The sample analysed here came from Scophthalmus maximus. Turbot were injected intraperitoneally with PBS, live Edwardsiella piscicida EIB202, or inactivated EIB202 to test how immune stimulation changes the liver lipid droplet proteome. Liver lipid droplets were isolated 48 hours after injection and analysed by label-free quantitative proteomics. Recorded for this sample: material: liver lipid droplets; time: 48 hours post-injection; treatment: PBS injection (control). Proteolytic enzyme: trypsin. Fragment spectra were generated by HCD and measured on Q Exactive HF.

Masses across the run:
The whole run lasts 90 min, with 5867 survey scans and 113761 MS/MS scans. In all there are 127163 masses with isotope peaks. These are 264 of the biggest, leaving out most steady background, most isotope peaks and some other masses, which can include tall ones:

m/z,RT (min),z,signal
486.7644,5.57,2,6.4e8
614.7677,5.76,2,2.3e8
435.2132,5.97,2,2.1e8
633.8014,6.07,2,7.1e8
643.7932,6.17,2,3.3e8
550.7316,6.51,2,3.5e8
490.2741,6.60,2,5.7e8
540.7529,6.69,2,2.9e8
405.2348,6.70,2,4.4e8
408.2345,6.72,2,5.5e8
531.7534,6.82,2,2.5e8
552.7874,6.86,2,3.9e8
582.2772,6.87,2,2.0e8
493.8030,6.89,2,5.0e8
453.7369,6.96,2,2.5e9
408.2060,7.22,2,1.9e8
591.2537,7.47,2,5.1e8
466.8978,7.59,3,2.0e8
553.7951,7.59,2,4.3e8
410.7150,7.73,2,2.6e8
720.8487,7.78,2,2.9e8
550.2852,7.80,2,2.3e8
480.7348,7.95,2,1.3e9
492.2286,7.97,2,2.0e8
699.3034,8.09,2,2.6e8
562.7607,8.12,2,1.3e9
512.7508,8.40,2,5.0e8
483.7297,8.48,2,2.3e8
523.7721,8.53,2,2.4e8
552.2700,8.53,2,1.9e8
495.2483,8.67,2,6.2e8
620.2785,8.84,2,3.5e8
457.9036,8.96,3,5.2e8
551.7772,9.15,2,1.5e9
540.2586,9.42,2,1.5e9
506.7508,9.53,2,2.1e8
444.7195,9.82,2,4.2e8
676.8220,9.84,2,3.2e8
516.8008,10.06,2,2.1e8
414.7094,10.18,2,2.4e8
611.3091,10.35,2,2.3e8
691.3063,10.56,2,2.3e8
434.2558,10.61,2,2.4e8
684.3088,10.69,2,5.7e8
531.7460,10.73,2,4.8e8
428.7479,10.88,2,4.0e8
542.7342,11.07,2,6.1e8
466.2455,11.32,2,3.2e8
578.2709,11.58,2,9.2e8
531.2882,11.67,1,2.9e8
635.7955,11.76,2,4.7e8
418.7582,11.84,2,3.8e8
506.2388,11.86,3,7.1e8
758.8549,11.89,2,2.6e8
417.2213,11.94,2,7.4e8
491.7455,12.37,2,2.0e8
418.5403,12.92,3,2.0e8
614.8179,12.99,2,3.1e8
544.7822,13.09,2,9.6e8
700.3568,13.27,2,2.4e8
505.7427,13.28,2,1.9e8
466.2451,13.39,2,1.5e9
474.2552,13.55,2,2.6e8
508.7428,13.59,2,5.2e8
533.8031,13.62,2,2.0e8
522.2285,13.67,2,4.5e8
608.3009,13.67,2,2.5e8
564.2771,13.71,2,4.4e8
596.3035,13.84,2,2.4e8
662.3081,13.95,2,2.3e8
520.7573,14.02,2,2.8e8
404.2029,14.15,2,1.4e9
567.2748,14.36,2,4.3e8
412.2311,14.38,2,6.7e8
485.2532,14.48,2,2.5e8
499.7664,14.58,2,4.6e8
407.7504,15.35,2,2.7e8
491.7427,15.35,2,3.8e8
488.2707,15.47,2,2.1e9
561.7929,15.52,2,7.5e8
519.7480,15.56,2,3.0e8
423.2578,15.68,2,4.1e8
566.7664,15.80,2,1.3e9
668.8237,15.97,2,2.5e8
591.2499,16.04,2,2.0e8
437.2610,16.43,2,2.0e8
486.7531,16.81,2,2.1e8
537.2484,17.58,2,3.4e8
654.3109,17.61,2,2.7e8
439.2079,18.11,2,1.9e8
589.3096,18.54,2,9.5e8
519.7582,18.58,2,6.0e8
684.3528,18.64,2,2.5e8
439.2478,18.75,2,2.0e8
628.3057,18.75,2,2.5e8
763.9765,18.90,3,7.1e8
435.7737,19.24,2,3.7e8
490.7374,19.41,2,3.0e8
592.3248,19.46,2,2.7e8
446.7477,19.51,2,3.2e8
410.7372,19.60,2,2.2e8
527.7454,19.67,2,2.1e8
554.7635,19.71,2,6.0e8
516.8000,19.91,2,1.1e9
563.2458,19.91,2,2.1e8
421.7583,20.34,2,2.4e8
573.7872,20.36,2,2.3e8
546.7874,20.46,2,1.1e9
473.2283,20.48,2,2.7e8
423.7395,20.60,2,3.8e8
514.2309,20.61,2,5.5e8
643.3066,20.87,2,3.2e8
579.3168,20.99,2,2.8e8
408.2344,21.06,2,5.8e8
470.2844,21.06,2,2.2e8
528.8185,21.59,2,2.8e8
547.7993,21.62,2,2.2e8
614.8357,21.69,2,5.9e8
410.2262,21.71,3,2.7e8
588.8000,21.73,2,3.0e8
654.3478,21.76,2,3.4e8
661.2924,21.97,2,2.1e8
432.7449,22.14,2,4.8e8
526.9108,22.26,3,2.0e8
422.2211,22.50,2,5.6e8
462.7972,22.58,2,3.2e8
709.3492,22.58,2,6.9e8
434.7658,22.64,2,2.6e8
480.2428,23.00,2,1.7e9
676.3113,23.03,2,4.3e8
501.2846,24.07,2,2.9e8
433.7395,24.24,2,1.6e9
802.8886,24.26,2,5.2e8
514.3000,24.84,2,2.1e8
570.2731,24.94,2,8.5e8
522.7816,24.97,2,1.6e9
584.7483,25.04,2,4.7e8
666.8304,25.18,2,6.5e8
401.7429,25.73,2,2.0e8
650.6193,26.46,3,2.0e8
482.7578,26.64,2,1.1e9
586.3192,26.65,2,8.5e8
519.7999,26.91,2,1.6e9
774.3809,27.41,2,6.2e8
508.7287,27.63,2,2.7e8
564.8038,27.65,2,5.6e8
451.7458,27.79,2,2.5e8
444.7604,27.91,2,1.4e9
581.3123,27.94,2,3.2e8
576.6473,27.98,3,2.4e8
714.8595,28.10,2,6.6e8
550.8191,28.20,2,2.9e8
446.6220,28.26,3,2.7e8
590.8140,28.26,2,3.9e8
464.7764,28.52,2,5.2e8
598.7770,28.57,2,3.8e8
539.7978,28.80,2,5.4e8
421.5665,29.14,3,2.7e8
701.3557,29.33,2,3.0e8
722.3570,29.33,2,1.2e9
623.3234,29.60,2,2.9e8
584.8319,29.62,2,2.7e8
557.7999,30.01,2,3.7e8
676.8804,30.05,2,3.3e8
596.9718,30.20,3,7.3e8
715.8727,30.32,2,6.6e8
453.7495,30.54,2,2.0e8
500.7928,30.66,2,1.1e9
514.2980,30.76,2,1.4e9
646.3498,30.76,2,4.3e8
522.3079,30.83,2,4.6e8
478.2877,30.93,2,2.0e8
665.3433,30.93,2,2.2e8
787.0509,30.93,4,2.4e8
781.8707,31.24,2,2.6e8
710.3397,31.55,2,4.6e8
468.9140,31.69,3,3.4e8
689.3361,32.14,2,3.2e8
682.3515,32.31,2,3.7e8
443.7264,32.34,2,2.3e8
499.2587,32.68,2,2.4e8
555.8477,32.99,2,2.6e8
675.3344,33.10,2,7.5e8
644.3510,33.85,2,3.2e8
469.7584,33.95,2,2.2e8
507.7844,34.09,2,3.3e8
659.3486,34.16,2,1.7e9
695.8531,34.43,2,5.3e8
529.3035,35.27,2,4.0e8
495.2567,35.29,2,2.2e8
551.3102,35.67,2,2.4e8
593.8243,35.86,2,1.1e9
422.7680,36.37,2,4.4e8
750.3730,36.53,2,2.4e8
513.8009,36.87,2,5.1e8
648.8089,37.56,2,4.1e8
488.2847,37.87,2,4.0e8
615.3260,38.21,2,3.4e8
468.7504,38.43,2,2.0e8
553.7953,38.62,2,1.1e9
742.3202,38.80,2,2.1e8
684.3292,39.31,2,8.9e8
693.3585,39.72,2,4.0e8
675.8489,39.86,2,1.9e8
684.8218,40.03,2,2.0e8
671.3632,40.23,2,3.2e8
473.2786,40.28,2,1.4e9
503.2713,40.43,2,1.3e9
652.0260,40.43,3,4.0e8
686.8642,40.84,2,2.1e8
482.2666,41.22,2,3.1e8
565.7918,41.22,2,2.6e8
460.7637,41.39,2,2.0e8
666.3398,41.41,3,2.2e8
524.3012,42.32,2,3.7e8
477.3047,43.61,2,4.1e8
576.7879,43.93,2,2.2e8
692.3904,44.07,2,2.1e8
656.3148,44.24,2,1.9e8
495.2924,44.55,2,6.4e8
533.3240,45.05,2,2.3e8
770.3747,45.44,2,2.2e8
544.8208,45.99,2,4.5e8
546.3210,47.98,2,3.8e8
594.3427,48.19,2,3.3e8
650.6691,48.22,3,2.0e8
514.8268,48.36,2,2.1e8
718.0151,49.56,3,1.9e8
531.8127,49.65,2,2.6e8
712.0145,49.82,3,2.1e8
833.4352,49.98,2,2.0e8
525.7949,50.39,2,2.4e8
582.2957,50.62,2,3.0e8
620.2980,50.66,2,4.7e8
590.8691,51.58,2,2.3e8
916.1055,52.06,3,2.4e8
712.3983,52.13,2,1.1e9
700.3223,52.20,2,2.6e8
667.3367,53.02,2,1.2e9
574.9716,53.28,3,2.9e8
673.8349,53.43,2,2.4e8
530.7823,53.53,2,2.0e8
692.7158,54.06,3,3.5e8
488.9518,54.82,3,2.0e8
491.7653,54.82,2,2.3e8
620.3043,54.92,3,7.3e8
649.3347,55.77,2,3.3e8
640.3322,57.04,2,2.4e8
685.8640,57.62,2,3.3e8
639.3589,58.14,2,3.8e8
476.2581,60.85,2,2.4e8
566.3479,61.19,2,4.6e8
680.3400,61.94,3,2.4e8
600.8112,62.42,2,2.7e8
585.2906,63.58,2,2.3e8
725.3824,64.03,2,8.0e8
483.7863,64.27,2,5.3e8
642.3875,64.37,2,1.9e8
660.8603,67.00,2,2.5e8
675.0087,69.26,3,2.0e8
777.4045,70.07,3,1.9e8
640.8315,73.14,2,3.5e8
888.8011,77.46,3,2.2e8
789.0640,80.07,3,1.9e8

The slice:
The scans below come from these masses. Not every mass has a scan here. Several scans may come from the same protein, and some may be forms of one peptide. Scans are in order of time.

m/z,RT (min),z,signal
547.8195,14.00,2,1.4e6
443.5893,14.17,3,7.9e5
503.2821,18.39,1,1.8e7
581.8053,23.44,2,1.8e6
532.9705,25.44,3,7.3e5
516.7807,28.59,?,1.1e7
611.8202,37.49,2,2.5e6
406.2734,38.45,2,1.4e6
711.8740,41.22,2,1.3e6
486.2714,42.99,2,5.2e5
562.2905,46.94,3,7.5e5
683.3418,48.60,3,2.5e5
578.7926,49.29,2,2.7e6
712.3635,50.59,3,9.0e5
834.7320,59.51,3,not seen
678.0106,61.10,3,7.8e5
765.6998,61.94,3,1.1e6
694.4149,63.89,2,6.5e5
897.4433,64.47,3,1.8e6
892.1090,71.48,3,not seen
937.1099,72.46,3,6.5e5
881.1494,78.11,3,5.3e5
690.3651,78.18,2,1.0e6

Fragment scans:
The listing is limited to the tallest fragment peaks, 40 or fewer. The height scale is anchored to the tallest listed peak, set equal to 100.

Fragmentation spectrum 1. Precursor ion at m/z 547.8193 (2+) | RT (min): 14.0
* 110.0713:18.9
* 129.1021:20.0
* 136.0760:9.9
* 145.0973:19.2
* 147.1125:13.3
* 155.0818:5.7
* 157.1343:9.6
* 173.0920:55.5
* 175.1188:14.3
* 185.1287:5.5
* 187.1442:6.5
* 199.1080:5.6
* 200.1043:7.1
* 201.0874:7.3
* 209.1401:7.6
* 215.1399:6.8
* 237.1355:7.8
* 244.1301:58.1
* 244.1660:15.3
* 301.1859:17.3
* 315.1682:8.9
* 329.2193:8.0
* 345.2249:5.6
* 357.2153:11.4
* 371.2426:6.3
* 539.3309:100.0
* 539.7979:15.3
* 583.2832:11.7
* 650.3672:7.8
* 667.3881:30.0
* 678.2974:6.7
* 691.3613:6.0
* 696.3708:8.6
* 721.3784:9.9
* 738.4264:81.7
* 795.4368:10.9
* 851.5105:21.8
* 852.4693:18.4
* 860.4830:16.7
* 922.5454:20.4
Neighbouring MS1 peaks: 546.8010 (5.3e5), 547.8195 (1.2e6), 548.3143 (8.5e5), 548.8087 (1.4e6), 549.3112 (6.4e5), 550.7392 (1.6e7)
Best candidate: TAAIAQPAPVR [99%]
Identified fragments: a2 = 145.0973; b2-H2O = 155.0818; AI-CO internal = 157.1343; b2 = 173.0920; y1 = 175.1188; AI internal = 185.1287; AQ internal = 200.1043; b3 = 244.1301; a4 = 329.2193; b4 = 357.2153; y3 = 371.2426; y5 = 539.3309; y6-NH3 = 650.3672; y6 = 667.3881; y7 = 738.4264; y8 = 851.5105; y9 = 922.5454

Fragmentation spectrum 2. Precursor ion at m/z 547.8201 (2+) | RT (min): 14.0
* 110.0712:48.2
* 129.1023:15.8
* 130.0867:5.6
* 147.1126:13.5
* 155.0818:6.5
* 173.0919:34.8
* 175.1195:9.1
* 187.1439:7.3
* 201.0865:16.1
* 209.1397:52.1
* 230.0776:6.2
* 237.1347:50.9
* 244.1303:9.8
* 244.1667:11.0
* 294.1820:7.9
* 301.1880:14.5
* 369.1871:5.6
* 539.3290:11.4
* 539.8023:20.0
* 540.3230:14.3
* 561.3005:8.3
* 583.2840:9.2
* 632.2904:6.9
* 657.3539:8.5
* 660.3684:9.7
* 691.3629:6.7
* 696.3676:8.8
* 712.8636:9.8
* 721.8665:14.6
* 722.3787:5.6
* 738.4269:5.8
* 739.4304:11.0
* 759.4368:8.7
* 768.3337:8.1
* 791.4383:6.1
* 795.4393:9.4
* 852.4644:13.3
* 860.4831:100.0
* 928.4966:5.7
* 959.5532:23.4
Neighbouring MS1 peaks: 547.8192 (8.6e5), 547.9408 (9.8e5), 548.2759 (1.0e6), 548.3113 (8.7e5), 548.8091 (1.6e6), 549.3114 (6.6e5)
The same precursor as scan 1 and at about the same time. Recurring here: scan 1's b2, b3, y1, y5 and y7.
Best candidate: TAAIAQPAPVR [90%]
Identified fragments: b2-H2O = 155.0818; b2 = 173.0919; y1 = 175.1195; b3 = 244.1303; y5 = 539.3290; y7 = 738.4269

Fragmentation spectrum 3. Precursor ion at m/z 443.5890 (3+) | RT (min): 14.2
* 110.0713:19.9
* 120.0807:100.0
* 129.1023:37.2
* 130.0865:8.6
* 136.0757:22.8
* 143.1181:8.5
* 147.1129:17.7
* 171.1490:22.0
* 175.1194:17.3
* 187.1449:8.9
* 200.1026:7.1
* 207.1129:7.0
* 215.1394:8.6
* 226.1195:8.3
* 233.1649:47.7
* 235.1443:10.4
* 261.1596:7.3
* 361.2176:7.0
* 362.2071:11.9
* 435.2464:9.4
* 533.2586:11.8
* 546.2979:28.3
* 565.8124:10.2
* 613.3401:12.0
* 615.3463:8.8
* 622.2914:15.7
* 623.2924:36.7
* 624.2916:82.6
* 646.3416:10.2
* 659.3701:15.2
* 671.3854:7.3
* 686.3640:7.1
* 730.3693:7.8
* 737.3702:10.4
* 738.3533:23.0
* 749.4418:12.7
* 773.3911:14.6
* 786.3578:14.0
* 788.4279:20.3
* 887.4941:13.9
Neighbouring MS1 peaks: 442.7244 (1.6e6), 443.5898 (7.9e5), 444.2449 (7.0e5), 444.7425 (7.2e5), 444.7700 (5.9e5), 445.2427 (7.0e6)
Best candidate: VVDKVEIGQSVR [99%]
Identified fragments: a2 = 171.1490; y1 = 175.1194; y3 = 361.2176; y8-H2O²⁺ = 435.2464; y5 = 546.2979; y10²⁺ = 565.8124; y11²⁺ = 615.3463; y7 = 788.4279; y8 = 887.4941

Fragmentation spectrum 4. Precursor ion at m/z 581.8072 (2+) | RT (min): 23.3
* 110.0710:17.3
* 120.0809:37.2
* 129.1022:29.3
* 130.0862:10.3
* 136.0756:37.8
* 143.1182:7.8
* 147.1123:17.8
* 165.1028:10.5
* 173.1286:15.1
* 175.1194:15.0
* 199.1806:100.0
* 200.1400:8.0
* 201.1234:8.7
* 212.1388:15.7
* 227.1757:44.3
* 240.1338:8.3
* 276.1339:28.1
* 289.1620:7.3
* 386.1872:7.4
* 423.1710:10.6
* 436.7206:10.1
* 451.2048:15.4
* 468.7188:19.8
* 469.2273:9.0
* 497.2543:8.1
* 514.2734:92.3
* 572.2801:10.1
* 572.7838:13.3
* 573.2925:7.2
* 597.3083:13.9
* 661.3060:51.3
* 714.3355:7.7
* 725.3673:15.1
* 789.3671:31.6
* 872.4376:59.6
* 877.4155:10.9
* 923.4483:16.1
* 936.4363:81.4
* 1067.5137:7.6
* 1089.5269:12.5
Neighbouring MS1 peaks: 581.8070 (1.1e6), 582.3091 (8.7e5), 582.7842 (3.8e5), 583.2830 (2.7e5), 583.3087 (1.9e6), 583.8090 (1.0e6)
Best candidate: LIFQM(+15.99)PQNR [99%]
Identified fragments: Imm-F = 120.0809; y1 = 175.1194; a2 = 199.1806; b2 = 227.1757; FQ internal = 276.1339; y2 = 289.1620; FQM(+15.99) internal = 423.1710; y7-CH4SO²⁺ = 436.7206; y7²⁺ = 468.7188; y4 = 514.2734; prec-NH3²⁺ = 573.2925; y5-CH4SO = 597.3083; y5 = 661.3060; y6-CH4SO = 725.3673; y6 = 789.3671; y7-CH4SO = 872.4376; y7 = 936.4363

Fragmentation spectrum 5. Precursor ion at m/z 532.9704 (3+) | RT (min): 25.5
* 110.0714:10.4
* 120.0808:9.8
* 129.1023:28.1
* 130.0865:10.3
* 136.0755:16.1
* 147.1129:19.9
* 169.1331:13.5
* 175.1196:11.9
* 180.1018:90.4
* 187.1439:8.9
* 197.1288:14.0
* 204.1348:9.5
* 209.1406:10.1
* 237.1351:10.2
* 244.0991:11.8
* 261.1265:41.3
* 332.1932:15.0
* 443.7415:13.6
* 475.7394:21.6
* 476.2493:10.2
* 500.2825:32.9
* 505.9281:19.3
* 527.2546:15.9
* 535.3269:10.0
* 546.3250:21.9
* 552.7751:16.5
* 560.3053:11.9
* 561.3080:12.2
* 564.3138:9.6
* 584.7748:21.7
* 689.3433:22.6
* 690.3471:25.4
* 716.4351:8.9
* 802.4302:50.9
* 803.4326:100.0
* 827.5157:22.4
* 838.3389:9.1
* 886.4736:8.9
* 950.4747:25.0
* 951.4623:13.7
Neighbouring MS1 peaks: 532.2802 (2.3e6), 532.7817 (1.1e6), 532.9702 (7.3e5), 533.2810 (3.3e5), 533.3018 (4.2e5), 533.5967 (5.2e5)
Best candidate: QVKPVVDDGLTLQGK [90%]
Identified fragments: y1-H2O = 129.1023; y1-NH3 = 130.0865; y1 = 147.1129; y2 = 204.1348; y3 = 332.1932; b5-NH3 = 535.3269; y5 = 546.3250; y7 = 716.4351

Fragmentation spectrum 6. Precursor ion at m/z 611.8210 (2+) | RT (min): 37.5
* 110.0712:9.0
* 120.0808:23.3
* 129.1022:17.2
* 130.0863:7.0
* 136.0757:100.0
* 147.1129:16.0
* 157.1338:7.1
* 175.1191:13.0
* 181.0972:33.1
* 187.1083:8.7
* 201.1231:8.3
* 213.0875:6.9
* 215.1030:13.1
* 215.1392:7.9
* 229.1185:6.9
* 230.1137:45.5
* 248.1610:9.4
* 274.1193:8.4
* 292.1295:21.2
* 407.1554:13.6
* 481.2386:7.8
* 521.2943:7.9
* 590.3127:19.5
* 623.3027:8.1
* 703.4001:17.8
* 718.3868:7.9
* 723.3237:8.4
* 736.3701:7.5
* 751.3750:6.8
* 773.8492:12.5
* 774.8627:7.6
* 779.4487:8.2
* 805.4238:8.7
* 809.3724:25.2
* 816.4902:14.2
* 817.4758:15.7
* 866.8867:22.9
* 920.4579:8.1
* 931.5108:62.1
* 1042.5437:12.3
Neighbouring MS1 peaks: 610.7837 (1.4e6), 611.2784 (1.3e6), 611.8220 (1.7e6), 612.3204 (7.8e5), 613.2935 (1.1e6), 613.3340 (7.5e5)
Best candidate: YQDLINDITK [99%]
Identified fragments: y1-H2O = 129.1022; y1-NH3 = 130.0863; Imm-Y = 136.0757; y1 = 147.1129; DL-CO internal = 201.1231; IT internal = 215.1392; DL internal = 229.1185; y2 = 248.1610; b2-H2O = 274.1193; b2 = 292.1295; b3 = 407.1554; y5 = 590.3127; y6 = 703.4001; y7 = 816.4902; y8 = 931.5108; y9-NH3 = 1042.5437

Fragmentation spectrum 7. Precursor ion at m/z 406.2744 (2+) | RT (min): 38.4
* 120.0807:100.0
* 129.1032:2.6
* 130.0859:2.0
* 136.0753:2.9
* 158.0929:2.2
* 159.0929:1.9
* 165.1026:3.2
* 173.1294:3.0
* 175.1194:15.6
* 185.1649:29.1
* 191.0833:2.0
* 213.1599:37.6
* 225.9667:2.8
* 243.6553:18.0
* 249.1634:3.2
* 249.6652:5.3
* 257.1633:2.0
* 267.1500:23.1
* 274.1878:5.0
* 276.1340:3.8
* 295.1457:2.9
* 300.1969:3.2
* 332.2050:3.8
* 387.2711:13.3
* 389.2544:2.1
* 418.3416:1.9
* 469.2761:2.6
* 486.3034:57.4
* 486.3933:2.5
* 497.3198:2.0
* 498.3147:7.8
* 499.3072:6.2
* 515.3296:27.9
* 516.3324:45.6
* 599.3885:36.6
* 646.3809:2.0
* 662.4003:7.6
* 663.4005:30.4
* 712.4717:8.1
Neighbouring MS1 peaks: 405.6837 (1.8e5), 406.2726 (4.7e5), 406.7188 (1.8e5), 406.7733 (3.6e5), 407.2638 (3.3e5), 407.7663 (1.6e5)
Best candidate: VLLPLTR [85%]
Identified fragments: y1-NH3 = 158.0929; y1 = 175.1194; a2 = 185.1649; b2 = 213.1599; y4²⁺ = 243.6553; y5²⁺ = 300.1969; y3 = 389.2544; y4-NH3 = 469.2761; y4 = 486.3034; y5 = 599.3885; y6 = 712.4717

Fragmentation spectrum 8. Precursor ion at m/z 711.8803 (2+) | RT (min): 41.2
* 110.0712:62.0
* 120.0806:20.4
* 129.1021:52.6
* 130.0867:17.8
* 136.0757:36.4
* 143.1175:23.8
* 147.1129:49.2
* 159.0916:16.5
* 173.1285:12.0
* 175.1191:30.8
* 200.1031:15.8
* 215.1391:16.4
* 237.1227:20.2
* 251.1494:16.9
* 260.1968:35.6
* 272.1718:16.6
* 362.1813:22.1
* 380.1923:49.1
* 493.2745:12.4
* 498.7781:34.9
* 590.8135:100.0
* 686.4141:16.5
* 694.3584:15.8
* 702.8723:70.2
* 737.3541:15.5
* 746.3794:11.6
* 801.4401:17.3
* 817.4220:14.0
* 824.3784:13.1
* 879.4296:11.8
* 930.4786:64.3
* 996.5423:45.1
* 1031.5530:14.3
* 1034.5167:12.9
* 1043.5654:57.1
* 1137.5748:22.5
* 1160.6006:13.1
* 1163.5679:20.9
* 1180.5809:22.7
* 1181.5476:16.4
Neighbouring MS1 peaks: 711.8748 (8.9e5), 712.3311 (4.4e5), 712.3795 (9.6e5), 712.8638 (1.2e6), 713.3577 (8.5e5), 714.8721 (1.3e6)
Best candidate: ELHLEDSPLELK [99%]
Identified fragments: Imm-H = 110.0712; y1-H2O = 129.1021; y1-NH3 = 130.0867; y1 = 147.1129; a2 = 215.1391; LH internal = 251.1494; y2 = 260.1968; b3-H2O = 362.1813; b3 = 380.1923; b4 = 493.2745; y10²⁺ = 590.8135; y6 = 686.4141; prec-H2O²⁺ = 702.8723; b6 = 737.3541; y7 = 801.4401; b7 = 824.3784; y8 = 930.4786; b9 = 1034.5167; y9 = 1043.5654; b10 = 1163.5679

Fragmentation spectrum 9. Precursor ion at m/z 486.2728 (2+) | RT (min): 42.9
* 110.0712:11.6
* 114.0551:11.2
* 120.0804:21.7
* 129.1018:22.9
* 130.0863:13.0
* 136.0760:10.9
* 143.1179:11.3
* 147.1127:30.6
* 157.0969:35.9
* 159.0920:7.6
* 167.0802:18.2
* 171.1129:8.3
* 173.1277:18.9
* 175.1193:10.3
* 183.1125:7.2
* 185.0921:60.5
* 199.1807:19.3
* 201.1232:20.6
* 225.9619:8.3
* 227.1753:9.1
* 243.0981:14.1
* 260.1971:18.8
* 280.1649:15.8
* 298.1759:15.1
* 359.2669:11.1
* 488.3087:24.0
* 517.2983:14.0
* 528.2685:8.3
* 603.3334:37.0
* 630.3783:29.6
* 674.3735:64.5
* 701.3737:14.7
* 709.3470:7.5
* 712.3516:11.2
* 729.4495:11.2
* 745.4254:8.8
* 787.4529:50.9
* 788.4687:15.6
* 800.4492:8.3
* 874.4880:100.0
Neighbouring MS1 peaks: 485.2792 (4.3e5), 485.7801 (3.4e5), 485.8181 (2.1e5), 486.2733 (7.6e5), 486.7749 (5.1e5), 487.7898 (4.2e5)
Best candidate: (+42.01)-AEVIELQK [70%]; else (+42.01)-AEVIEQLK [15%]
Identified fragments, taking the likeliest candidate: b1 = 114.0551; y1-H2O = 129.1018; y1-NH3 = 130.0863; y1 = 147.1127; b2 = 243.0981; y4 = 517.2983; y5 = 630.3783; y6 = 729.4495

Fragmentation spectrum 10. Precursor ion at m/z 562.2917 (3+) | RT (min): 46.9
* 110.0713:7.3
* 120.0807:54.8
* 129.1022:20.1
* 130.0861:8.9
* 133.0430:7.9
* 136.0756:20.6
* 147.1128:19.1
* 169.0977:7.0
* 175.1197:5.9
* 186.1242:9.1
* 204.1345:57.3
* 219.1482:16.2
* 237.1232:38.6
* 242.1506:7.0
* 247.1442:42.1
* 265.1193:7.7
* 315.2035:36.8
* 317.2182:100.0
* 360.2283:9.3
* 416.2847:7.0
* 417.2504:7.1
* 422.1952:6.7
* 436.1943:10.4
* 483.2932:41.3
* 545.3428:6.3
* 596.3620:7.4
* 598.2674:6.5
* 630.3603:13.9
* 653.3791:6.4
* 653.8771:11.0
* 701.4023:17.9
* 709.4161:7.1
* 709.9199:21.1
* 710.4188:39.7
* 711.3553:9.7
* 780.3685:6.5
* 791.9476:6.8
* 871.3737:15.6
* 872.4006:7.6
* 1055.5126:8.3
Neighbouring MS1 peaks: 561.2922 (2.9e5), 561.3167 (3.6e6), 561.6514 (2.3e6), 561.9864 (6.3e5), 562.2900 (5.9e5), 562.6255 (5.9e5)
Best candidate: VM(+15.99)VHDLC(+57.02)LAFPAPAK [99%]
Identified fragments: Imm-H = 110.0713; Imm-F = 120.0807; y1-H2O = 129.1022; y1-NH3 = 130.0861; Imm-C(cam) = 133.0430; y1 = 147.1128; y5²⁺ = 242.1506; y3 = 315.2035; b7²⁺ = 436.1943; y5 = 483.2932; b5 = 598.2674; y6 = 630.3603; y7 = 701.4023; b6 = 711.3553; b7 = 871.3737; b9 = 1055.5126

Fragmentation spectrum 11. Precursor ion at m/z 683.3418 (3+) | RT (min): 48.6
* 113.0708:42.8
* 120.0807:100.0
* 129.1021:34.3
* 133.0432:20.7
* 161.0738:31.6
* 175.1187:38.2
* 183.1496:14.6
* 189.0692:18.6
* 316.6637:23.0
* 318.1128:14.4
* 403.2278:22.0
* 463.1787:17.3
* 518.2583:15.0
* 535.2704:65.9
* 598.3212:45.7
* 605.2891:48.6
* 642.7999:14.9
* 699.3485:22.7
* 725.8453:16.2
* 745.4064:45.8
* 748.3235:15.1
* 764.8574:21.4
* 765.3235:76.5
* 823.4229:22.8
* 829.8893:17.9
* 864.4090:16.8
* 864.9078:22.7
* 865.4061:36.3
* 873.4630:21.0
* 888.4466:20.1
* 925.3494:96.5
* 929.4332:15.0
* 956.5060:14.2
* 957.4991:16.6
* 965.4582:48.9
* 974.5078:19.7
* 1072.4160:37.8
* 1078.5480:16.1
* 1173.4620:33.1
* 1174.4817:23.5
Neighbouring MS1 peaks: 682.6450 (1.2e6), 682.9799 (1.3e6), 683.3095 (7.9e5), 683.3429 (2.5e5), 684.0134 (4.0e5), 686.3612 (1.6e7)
Best candidate: KDGPSLPQM(+15.99)ITDC(+57.02)LTEVK [90%]
Identified fragments: y1-H2O = 129.1021; Imm-C(cam) = 133.0432; b6 = 598.3212; y12²⁺ = 725.8453; b8 = 823.4229; y7 = 864.4090; y8 = 965.4582; y9 = 1078.5480

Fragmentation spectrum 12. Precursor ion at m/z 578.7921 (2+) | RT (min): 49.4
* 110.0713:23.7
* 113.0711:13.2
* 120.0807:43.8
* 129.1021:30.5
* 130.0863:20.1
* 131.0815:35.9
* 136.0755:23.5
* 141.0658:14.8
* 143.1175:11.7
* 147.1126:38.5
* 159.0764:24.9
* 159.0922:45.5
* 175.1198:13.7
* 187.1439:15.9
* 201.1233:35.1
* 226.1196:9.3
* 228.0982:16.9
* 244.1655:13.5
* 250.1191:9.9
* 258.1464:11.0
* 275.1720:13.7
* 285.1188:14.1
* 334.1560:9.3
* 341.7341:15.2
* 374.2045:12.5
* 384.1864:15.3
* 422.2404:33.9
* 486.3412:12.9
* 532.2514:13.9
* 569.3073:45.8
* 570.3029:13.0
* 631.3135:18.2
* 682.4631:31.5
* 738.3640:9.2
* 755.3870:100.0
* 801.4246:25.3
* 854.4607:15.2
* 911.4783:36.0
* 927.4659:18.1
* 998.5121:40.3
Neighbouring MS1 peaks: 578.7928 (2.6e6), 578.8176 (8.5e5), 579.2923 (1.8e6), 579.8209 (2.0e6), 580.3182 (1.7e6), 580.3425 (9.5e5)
Best candidate: GTSGVWFFQK [99%]
Identified fragments: Imm-F = 120.0807; y1-H2O = 129.1021; y1-NH3 = 130.0863; a2 = 131.0815; b2-H2O = 141.0658; y1 = 147.1126; b2 = 159.0764; Imm-W = 159.0922; b3-H2O = 228.0982; y2-NH3 = 258.1464; y2 = 275.1720; b4-H2O = 285.1188; WF internal = 334.1560; b5-H2O = 384.1864; y3 = 422.2404; y4 = 569.3073; y5-NH3 = 738.3640; y5 = 755.3870; y6 = 854.4607; y7 = 911.4783; y8 = 998.5121

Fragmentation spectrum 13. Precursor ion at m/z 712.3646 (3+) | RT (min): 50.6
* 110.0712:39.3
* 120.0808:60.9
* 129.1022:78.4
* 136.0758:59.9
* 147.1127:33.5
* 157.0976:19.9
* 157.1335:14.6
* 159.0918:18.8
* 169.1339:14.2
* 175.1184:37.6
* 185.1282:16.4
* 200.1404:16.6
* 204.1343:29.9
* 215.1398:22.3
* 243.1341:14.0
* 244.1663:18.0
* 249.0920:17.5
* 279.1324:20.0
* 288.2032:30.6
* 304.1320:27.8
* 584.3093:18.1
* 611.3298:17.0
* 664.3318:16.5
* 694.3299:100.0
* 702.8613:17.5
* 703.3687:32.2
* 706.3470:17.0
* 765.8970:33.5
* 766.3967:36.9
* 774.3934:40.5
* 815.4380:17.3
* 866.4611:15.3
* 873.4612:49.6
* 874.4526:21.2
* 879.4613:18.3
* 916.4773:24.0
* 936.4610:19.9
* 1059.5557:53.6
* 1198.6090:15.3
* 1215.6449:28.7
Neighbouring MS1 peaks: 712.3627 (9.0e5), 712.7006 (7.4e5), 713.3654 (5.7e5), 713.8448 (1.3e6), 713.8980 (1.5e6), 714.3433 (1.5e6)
Best candidate: GVM(+15.99)TTVSDIGVSVVYAHDLR [99%]
Identified fragments: Imm-H = 110.0712; a2 = 129.1022; Imm-Y = 136.0758; b2 = 157.0976; y1 = 175.1184; M(+15.99)T internal = 249.0920; y2 = 288.2032; b3 = 304.1320; y5 = 611.3298; y14²⁺ = 765.8970; y14²⁺+i = 766.3967; y6 = 774.3934; y15²⁺ = 815.4380; y7 = 873.4612; y17²⁺ = 916.4773; y9 = 1059.5557; y11-NH3 = 1198.6090; y11 = 1215.6449

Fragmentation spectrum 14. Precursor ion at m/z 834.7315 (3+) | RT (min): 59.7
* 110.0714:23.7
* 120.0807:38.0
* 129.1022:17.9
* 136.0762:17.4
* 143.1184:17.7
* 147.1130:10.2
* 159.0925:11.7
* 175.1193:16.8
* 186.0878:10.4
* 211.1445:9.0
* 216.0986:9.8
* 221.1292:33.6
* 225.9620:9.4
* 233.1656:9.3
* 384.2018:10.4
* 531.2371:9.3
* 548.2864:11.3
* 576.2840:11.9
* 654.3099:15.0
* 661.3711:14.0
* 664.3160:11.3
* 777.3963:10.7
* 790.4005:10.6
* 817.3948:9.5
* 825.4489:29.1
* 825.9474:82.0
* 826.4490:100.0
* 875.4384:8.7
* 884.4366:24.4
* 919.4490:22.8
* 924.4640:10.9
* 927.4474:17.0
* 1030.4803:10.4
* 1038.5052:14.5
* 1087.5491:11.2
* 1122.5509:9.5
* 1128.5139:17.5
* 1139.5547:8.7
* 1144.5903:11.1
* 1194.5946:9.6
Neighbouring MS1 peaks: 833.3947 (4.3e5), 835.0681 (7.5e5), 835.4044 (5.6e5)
Best candidate: FVHLLDHSDQDFQEELELMR isolated at M+1 [90%]
Identified fragments: Imm-H = 110.0714; Imm-F = 120.0807; y1 = 175.1193; b3 = 384.2018; y4 = 548.2864; b11²⁺ = 654.3099; y5 = 661.3711; y6 = 790.4005; y7 = 919.4490; y8-NH3 = 1030.4803; y9 = 1194.5946

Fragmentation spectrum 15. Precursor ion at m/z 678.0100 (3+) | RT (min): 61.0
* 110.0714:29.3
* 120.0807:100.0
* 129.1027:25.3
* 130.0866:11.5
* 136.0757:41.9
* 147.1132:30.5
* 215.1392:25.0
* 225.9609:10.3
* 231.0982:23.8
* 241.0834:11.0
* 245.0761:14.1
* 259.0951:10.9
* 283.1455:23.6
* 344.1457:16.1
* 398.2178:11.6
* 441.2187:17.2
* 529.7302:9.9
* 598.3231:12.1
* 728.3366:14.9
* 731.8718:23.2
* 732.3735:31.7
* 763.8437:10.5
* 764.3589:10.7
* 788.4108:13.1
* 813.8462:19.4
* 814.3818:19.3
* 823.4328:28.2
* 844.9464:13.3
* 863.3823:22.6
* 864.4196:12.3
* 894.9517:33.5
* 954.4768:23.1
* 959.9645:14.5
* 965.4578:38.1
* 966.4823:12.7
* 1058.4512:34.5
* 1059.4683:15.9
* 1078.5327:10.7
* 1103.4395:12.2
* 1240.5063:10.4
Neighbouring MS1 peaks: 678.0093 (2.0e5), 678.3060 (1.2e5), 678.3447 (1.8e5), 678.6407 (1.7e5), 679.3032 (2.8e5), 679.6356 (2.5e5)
Against scan 11, this peptide measures about 16.00 Da lighter. Recurring here: scan 11's b6, b8, y7 and y8.
Best candidate: KDGPSLPQMITDC(+57.02)LTEVK [90%]
Identified fragments: y1-H2O = 129.1027; y1-NH3 = 130.0866; y1 = 147.1132; b3-H2O = 283.1455; b6 = 598.3231; b8 = 823.4328; y7 = 864.4196; y16²⁺ = 894.9517; b9 = 954.4768; y8 = 965.4578

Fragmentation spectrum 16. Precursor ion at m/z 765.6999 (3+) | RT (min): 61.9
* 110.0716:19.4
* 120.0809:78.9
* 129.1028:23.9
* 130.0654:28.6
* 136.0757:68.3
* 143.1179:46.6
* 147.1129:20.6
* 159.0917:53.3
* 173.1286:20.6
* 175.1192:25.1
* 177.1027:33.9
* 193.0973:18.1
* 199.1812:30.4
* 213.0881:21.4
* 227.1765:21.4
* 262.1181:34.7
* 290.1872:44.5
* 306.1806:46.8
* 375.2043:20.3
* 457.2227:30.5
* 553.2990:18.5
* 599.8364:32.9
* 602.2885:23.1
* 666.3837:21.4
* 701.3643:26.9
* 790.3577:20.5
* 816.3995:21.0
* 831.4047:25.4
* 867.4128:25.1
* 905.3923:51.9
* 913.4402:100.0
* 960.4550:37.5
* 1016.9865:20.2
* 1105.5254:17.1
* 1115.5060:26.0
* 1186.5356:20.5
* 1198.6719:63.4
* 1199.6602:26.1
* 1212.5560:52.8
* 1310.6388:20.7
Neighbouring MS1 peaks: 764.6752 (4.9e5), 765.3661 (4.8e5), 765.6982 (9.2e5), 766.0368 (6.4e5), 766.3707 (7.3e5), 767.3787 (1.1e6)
Best candidate: VGPDIAIQWEASDPDVTYYR [90%]
Identified fragments: a2 = 129.1028; Imm-Y = 136.0757; Imm-W = 159.0917; y1 = 175.1192; y7²⁺ = 457.2227; b6 = 553.2990; y4 = 602.2885; b7 = 666.3837; y5 = 701.3643; y6 = 816.3995; y7 = 913.4402; y9 = 1115.5060; y10 = 1186.5356

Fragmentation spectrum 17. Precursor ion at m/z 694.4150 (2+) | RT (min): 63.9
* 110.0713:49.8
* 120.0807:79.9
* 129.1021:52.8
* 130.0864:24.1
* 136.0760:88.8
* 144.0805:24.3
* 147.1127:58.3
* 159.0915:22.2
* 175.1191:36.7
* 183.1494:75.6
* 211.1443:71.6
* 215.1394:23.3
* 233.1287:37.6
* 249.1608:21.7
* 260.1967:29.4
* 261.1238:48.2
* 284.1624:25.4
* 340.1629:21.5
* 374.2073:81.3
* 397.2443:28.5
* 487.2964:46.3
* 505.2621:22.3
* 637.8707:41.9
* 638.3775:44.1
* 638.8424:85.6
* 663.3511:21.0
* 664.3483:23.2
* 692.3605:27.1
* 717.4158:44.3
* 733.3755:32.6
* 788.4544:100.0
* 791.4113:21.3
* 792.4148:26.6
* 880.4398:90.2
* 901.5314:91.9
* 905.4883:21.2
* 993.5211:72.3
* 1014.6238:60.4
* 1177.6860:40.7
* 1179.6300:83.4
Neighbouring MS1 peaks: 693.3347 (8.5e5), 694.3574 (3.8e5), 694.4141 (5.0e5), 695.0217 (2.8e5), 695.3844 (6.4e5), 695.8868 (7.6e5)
Best candidate: LPYLLAGDSVVLK [99%]
Identified fragments: y1-H2O = 129.1021; y1-NH3 = 130.0864; Imm-Y = 136.0760; y1 = 147.1127; a2 = 183.1494; b2 = 211.1443; PY-CO internal = 233.1287; y2 = 260.1967; PY internal = 261.1238; b3 = 374.2073; b4 = 487.2964; y12²⁺ = 637.8707; y12²⁺+i = 638.3775; y7 = 717.4158; y8 = 788.4544; y9 = 901.5314; y10 = 1014.6238; y11 = 1177.6860
Probable co-eluting peptide: LPSVLFEVADATK (2+), giving b4 = 397.2443; y5 = 505.2621; y7 = 733.3755; y8 = 880.4398; y9 = 993.5211; y11 = 1179.6300

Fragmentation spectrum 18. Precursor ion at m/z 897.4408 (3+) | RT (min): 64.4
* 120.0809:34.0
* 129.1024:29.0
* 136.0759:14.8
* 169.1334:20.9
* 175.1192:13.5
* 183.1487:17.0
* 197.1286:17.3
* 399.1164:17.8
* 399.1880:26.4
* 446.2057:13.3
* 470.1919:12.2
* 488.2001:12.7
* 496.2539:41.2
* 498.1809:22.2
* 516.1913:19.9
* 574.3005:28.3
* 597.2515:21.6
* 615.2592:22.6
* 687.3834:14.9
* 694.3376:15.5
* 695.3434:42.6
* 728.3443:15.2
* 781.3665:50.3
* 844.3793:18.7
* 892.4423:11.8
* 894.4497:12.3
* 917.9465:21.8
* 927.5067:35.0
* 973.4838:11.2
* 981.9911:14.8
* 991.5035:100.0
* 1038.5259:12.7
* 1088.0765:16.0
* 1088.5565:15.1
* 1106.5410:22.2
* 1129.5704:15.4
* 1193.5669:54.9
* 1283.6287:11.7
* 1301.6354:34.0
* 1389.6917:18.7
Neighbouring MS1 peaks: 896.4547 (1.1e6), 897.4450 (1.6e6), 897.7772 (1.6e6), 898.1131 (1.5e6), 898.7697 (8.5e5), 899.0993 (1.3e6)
Best candidate: EGDDVVLKPGSGFPVSDPISSVM(+15.99)WR [99%]
Identified fragments: Imm-F = 120.0809; PV-CO internal = 169.1334; y1 = 175.1192; PV internal = 197.1286; b4-H2O = 399.1164; PVSD internal = 399.1880; PGSGF internal = 446.2057; a5 = 488.2001; y8²⁺ = 496.2539; b5-H2O = 498.1809; b5 = 516.1913; b6-H2O = 597.2515; b6 = 615.2592; y5 = 694.3376; y12²⁺ = 695.3434; b7 = 728.3443; y6 = 781.3665; y7 = 894.4497; y17²⁺ = 917.9465; y8-CH4SO = 927.5067; y8-H2O = 973.4838; y18²⁺ = 981.9911; y8 = 991.5035; y19²⁺ = 1038.5259; y20²⁺ = 1088.0765; y9 = 1106.5410; y10-CH4SO = 1129.5704; y10 = 1193.5669; b13-H2O = 1283.6287; b13 = 1301.6354; y12 = 1389.6917

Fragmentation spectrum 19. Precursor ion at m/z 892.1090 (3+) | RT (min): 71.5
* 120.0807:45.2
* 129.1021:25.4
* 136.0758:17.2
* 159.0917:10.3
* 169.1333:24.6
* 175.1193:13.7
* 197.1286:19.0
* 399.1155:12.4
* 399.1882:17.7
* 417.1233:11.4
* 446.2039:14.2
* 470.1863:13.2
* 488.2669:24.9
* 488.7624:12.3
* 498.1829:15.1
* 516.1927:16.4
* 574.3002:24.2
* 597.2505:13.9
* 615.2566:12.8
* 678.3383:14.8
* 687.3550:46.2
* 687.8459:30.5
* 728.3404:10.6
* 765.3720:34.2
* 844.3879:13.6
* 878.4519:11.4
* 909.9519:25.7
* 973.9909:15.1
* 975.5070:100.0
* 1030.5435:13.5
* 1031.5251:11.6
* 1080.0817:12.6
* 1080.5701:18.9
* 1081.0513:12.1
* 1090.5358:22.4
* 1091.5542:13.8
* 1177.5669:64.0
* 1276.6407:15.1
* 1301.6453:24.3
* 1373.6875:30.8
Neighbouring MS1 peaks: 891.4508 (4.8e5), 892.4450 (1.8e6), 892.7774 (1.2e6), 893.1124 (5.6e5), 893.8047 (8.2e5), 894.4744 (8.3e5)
Compared with scan 18, this peptide measures about 16.00 Da lighter. Recurring here: scan 18's b5, b6, b7, b13 and y1. Moved by the same mass, divided by the ion's charge: that scan's y5 to 678.3383, y6 to 765.3720, y7 to 878.4519, y8 to 975.5070, y8²⁺ to 488.2669.
Best candidate: EGDDVVLKPGSGFPVSDPISSVMWR [99%]
Identified fragments: Imm-F = 120.0807; Imm-W = 159.0917; PV-CO internal = 169.1333; y1 = 175.1193; PV internal = 197.1286; b4-H2O = 399.1155; PVSD internal = 399.1882; b4 = 417.1233; PGSGF internal = 446.2039; y8²⁺ = 488.2669; b5-H2O = 498.1829; b5 = 516.1927; b6-H2O = 597.2505; b6 = 615.2566; y5 = 678.3383; y12²⁺ = 687.3550; b7 = 728.3404; y6 = 765.3720; y7 = 878.4519; y17²⁺ = 909.9519; y18²⁺ = 973.9909; y8 = 975.5070; y19²⁺ = 1030.5435; y20²⁺ = 1080.0817; y9 = 1090.5358; y10 = 1177.5669; y11 = 1276.6407; b13 = 1301.6453; y12 = 1373.6875

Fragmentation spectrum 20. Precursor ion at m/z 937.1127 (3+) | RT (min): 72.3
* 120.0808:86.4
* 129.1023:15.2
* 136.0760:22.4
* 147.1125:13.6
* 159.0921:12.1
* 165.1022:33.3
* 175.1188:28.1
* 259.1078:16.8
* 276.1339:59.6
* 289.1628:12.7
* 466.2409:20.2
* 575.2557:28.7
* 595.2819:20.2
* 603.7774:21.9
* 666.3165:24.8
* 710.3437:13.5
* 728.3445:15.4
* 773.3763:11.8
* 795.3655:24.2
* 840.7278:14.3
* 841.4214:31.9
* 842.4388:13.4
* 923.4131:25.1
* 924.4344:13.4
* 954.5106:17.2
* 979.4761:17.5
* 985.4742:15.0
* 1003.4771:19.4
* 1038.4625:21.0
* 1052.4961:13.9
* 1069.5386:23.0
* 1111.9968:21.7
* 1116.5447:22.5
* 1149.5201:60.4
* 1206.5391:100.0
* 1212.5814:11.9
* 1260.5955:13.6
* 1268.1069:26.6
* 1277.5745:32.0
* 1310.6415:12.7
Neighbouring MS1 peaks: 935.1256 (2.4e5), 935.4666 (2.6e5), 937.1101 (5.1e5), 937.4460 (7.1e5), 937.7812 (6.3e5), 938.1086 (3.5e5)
Best candidate: FQPGETLTEILDSTAGPEQEAEYQR [99%]
Identified fragments: Imm-F = 120.0808; Imm-Y = 136.0760; y1 = 175.1188; b2-NH3 = 259.1078; b2 = 276.1339; y3 = 466.2409; y9²⁺ = 575.2557; y4 = 595.2819; y10²⁺ = 603.7774; y5 = 666.3165; b7 = 773.3763; y6 = 795.3655; y7 = 923.4131; b9-H2O = 985.4742; b9 = 1003.4771; b10 = 1116.5447; y9 = 1149.5201; y10 = 1206.5391; y11 = 1277.5745

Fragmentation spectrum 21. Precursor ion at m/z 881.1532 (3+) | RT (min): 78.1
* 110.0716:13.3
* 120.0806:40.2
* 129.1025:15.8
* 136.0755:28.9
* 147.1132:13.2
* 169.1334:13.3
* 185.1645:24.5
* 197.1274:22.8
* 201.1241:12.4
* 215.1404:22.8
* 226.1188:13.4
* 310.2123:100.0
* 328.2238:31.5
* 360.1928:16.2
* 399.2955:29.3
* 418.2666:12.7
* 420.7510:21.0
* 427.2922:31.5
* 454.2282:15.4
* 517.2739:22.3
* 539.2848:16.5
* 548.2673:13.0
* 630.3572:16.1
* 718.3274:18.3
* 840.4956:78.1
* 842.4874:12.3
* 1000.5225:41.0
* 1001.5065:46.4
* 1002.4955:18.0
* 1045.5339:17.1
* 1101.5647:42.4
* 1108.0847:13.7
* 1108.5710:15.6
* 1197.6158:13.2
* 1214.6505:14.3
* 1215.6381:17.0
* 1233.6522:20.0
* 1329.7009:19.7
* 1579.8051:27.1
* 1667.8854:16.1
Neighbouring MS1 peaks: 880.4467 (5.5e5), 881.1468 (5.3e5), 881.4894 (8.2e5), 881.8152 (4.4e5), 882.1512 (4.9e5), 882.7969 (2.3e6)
Best candidate: LTLVPVYTSPQLDLTC(+57.02)PLLQQNK [90%]
Identified fragments: y1-H2O = 129.1025; Imm-Y = 136.0755; y1 = 147.1132; b2-H2O = 197.1274; b2 = 215.1404; PQ internal = 226.1188; b3-H2O = 310.2123; b3 = 328.2238; PVY internal = 360.1928; a4 = 399.2955; y7²⁺ = 420.7510; b4 = 427.2922; PQLD internal = 454.2282; y4 = 517.2739; y5 = 630.3572; y7 = 840.4956; y8 = 1000.5225; y17-NH3²⁺ = 1001.5065; y9 = 1101.5647; y19²⁺ = 1108.0847; y10 = 1214.6505; y11 = 1329.7009; y14 = 1667.8854

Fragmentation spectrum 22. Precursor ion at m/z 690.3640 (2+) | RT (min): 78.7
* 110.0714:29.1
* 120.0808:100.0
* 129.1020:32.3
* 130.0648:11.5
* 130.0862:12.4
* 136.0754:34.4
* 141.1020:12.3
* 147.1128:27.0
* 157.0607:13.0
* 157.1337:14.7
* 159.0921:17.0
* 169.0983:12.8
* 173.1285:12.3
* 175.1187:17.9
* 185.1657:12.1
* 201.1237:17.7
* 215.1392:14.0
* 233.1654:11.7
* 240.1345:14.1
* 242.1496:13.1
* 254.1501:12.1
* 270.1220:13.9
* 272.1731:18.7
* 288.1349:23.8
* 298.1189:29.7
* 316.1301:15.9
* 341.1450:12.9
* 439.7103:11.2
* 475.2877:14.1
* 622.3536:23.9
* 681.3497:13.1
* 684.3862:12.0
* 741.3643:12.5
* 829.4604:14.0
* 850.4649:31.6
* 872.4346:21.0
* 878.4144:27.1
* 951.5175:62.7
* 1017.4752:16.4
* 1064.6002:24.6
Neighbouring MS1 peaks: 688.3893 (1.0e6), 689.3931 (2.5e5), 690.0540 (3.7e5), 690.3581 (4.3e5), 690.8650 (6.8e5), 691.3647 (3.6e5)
Best candidate: EWLTDLFQLSK [99%]
Identified fragments: Imm-F = 120.0808; y1-H2O = 129.1020; y1-NH3 = 130.0862; y1 = 147.1128; Imm-W = 159.0921; LS-CO internal = 173.1285; LS internal = 201.1237; LT internal = 215.1392; QL internal = 242.1496; a2 = 288.1349; b2-H2O = 298.1189; b2 = 316.1301; y4 = 475.2877; y5 = 622.3536; prec-H2O²⁺ = 681.3497; y7 = 850.4649; y8 = 951.5175; y9 = 1064.6002

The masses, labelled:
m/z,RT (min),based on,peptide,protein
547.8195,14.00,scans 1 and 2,TAAIAQPAPVR,NUP210
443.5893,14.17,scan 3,VVDKVEIGQSVR,NUP210
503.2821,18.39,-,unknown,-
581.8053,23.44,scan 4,LIFQM(+15.99)PQNR,Ras GTPase-activating-like protein IQGAP1 (A0A2U9BBA2)
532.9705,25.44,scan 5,QVKPVVDDGLTLQGK,Ras GTPase-activating-like protein IQGAP1 (A0A2U9BBA2)
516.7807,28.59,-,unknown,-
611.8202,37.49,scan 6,YQDLINDITK,Ras GTPase-activating-like protein IQGAP1 (A0A2U9BBA2)
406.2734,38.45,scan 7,VLLPLTR,NUP210
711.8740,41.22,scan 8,ELHLEDSPLELK,NUP210
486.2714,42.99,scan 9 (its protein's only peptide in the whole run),(+42.01)-AEVIELQK (uncertain),"SAP domain-containing ribonucleoprotein (A0A2U9C357), if the peptide is right (rests on one peptide)"
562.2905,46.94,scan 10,VM(+15.99)VHDLC(+57.02)LAFPAPAK,NUP210
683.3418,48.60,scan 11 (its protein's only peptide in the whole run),KDGPSLPQM(+15.99)ITDC(+57.02)LTEVK,Histone H1 (A0A8D3AHY2) (rests on one peptide)
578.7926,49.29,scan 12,GTSGVWFFQK,Ig-like domain-containing protein (A0A6A4TIU5)
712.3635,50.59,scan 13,GVM(+15.99)TTVSDIGVSVVYAHDLR,NUP210
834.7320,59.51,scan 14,FVHLLDHSDQDFQEELELMR isolated at M+1,Ras GTPase-activating-like protein IQGAP1 (A0A2U9BBA2)
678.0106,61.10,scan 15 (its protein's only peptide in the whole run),KDGPSLPQMITDC(+57.02)LTEVK,Histone H1 (A0A8D3AHY2) (rests on one peptide)
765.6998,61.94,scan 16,VGPDIAIQWEASDPDVTYYR,Ig-like domain-containing protein (A0A6A4TIU5)
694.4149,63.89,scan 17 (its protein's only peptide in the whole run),LPYLLAGDSVVLK,poglut2 (rests on one peptide)
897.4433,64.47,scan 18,EGDDVVLKPGSGFPVSDPISSVM(+15.99)WR,Ig-like domain-containing protein (A0A6A4TIU5)
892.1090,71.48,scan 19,EGDDVVLKPGSGFPVSDPISSVMWR,Ig-like domain-containing protein (A0A6A4TIU5)
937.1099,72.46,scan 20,FQPGETLTEILDSTAGPEQEAEYQR,Ras GTPase-activating-like protein IQGAP1 (A0A2U9BBA2)
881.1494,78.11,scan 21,LTLVPVYTSPQLDLTC(+57.02)PLLQQNK,NUP210
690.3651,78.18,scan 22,EWLTDLFQLSK,Eukaryotic translation initiation factor 4 gamma 2 (A0A6A4T2P6)

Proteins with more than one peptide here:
- Scans 1, 2, 3, 7, 8, 10, 13 and 21: 7 peptides of Nucleoporin 210 (NUP210, A0A6A4SRR1). These scans cover residues 27-33, 122-133, 496-515, 746-768, 950-964, 979-990 and 1551-1561 of its 1883 residues.
- Scans 4, 5, 6, 14 and 20: 5 peptides of Ras GTPase-activating-like protein IQGAP1 (SMAX5B_007995, A0A2U9BBA2). These scans cover residues 1287-1306, 1404-1412, 1813-1837, 1855-1869 and 1892-1901 of its 2071 residues.
- Scans 12, 16, 18 and 19: 3 peptides of Ig-like domain-containing protein (F2P81_002462, A0A6A4TIU5). These scans cover residues 207-251 and 370-379 of its 384 residues.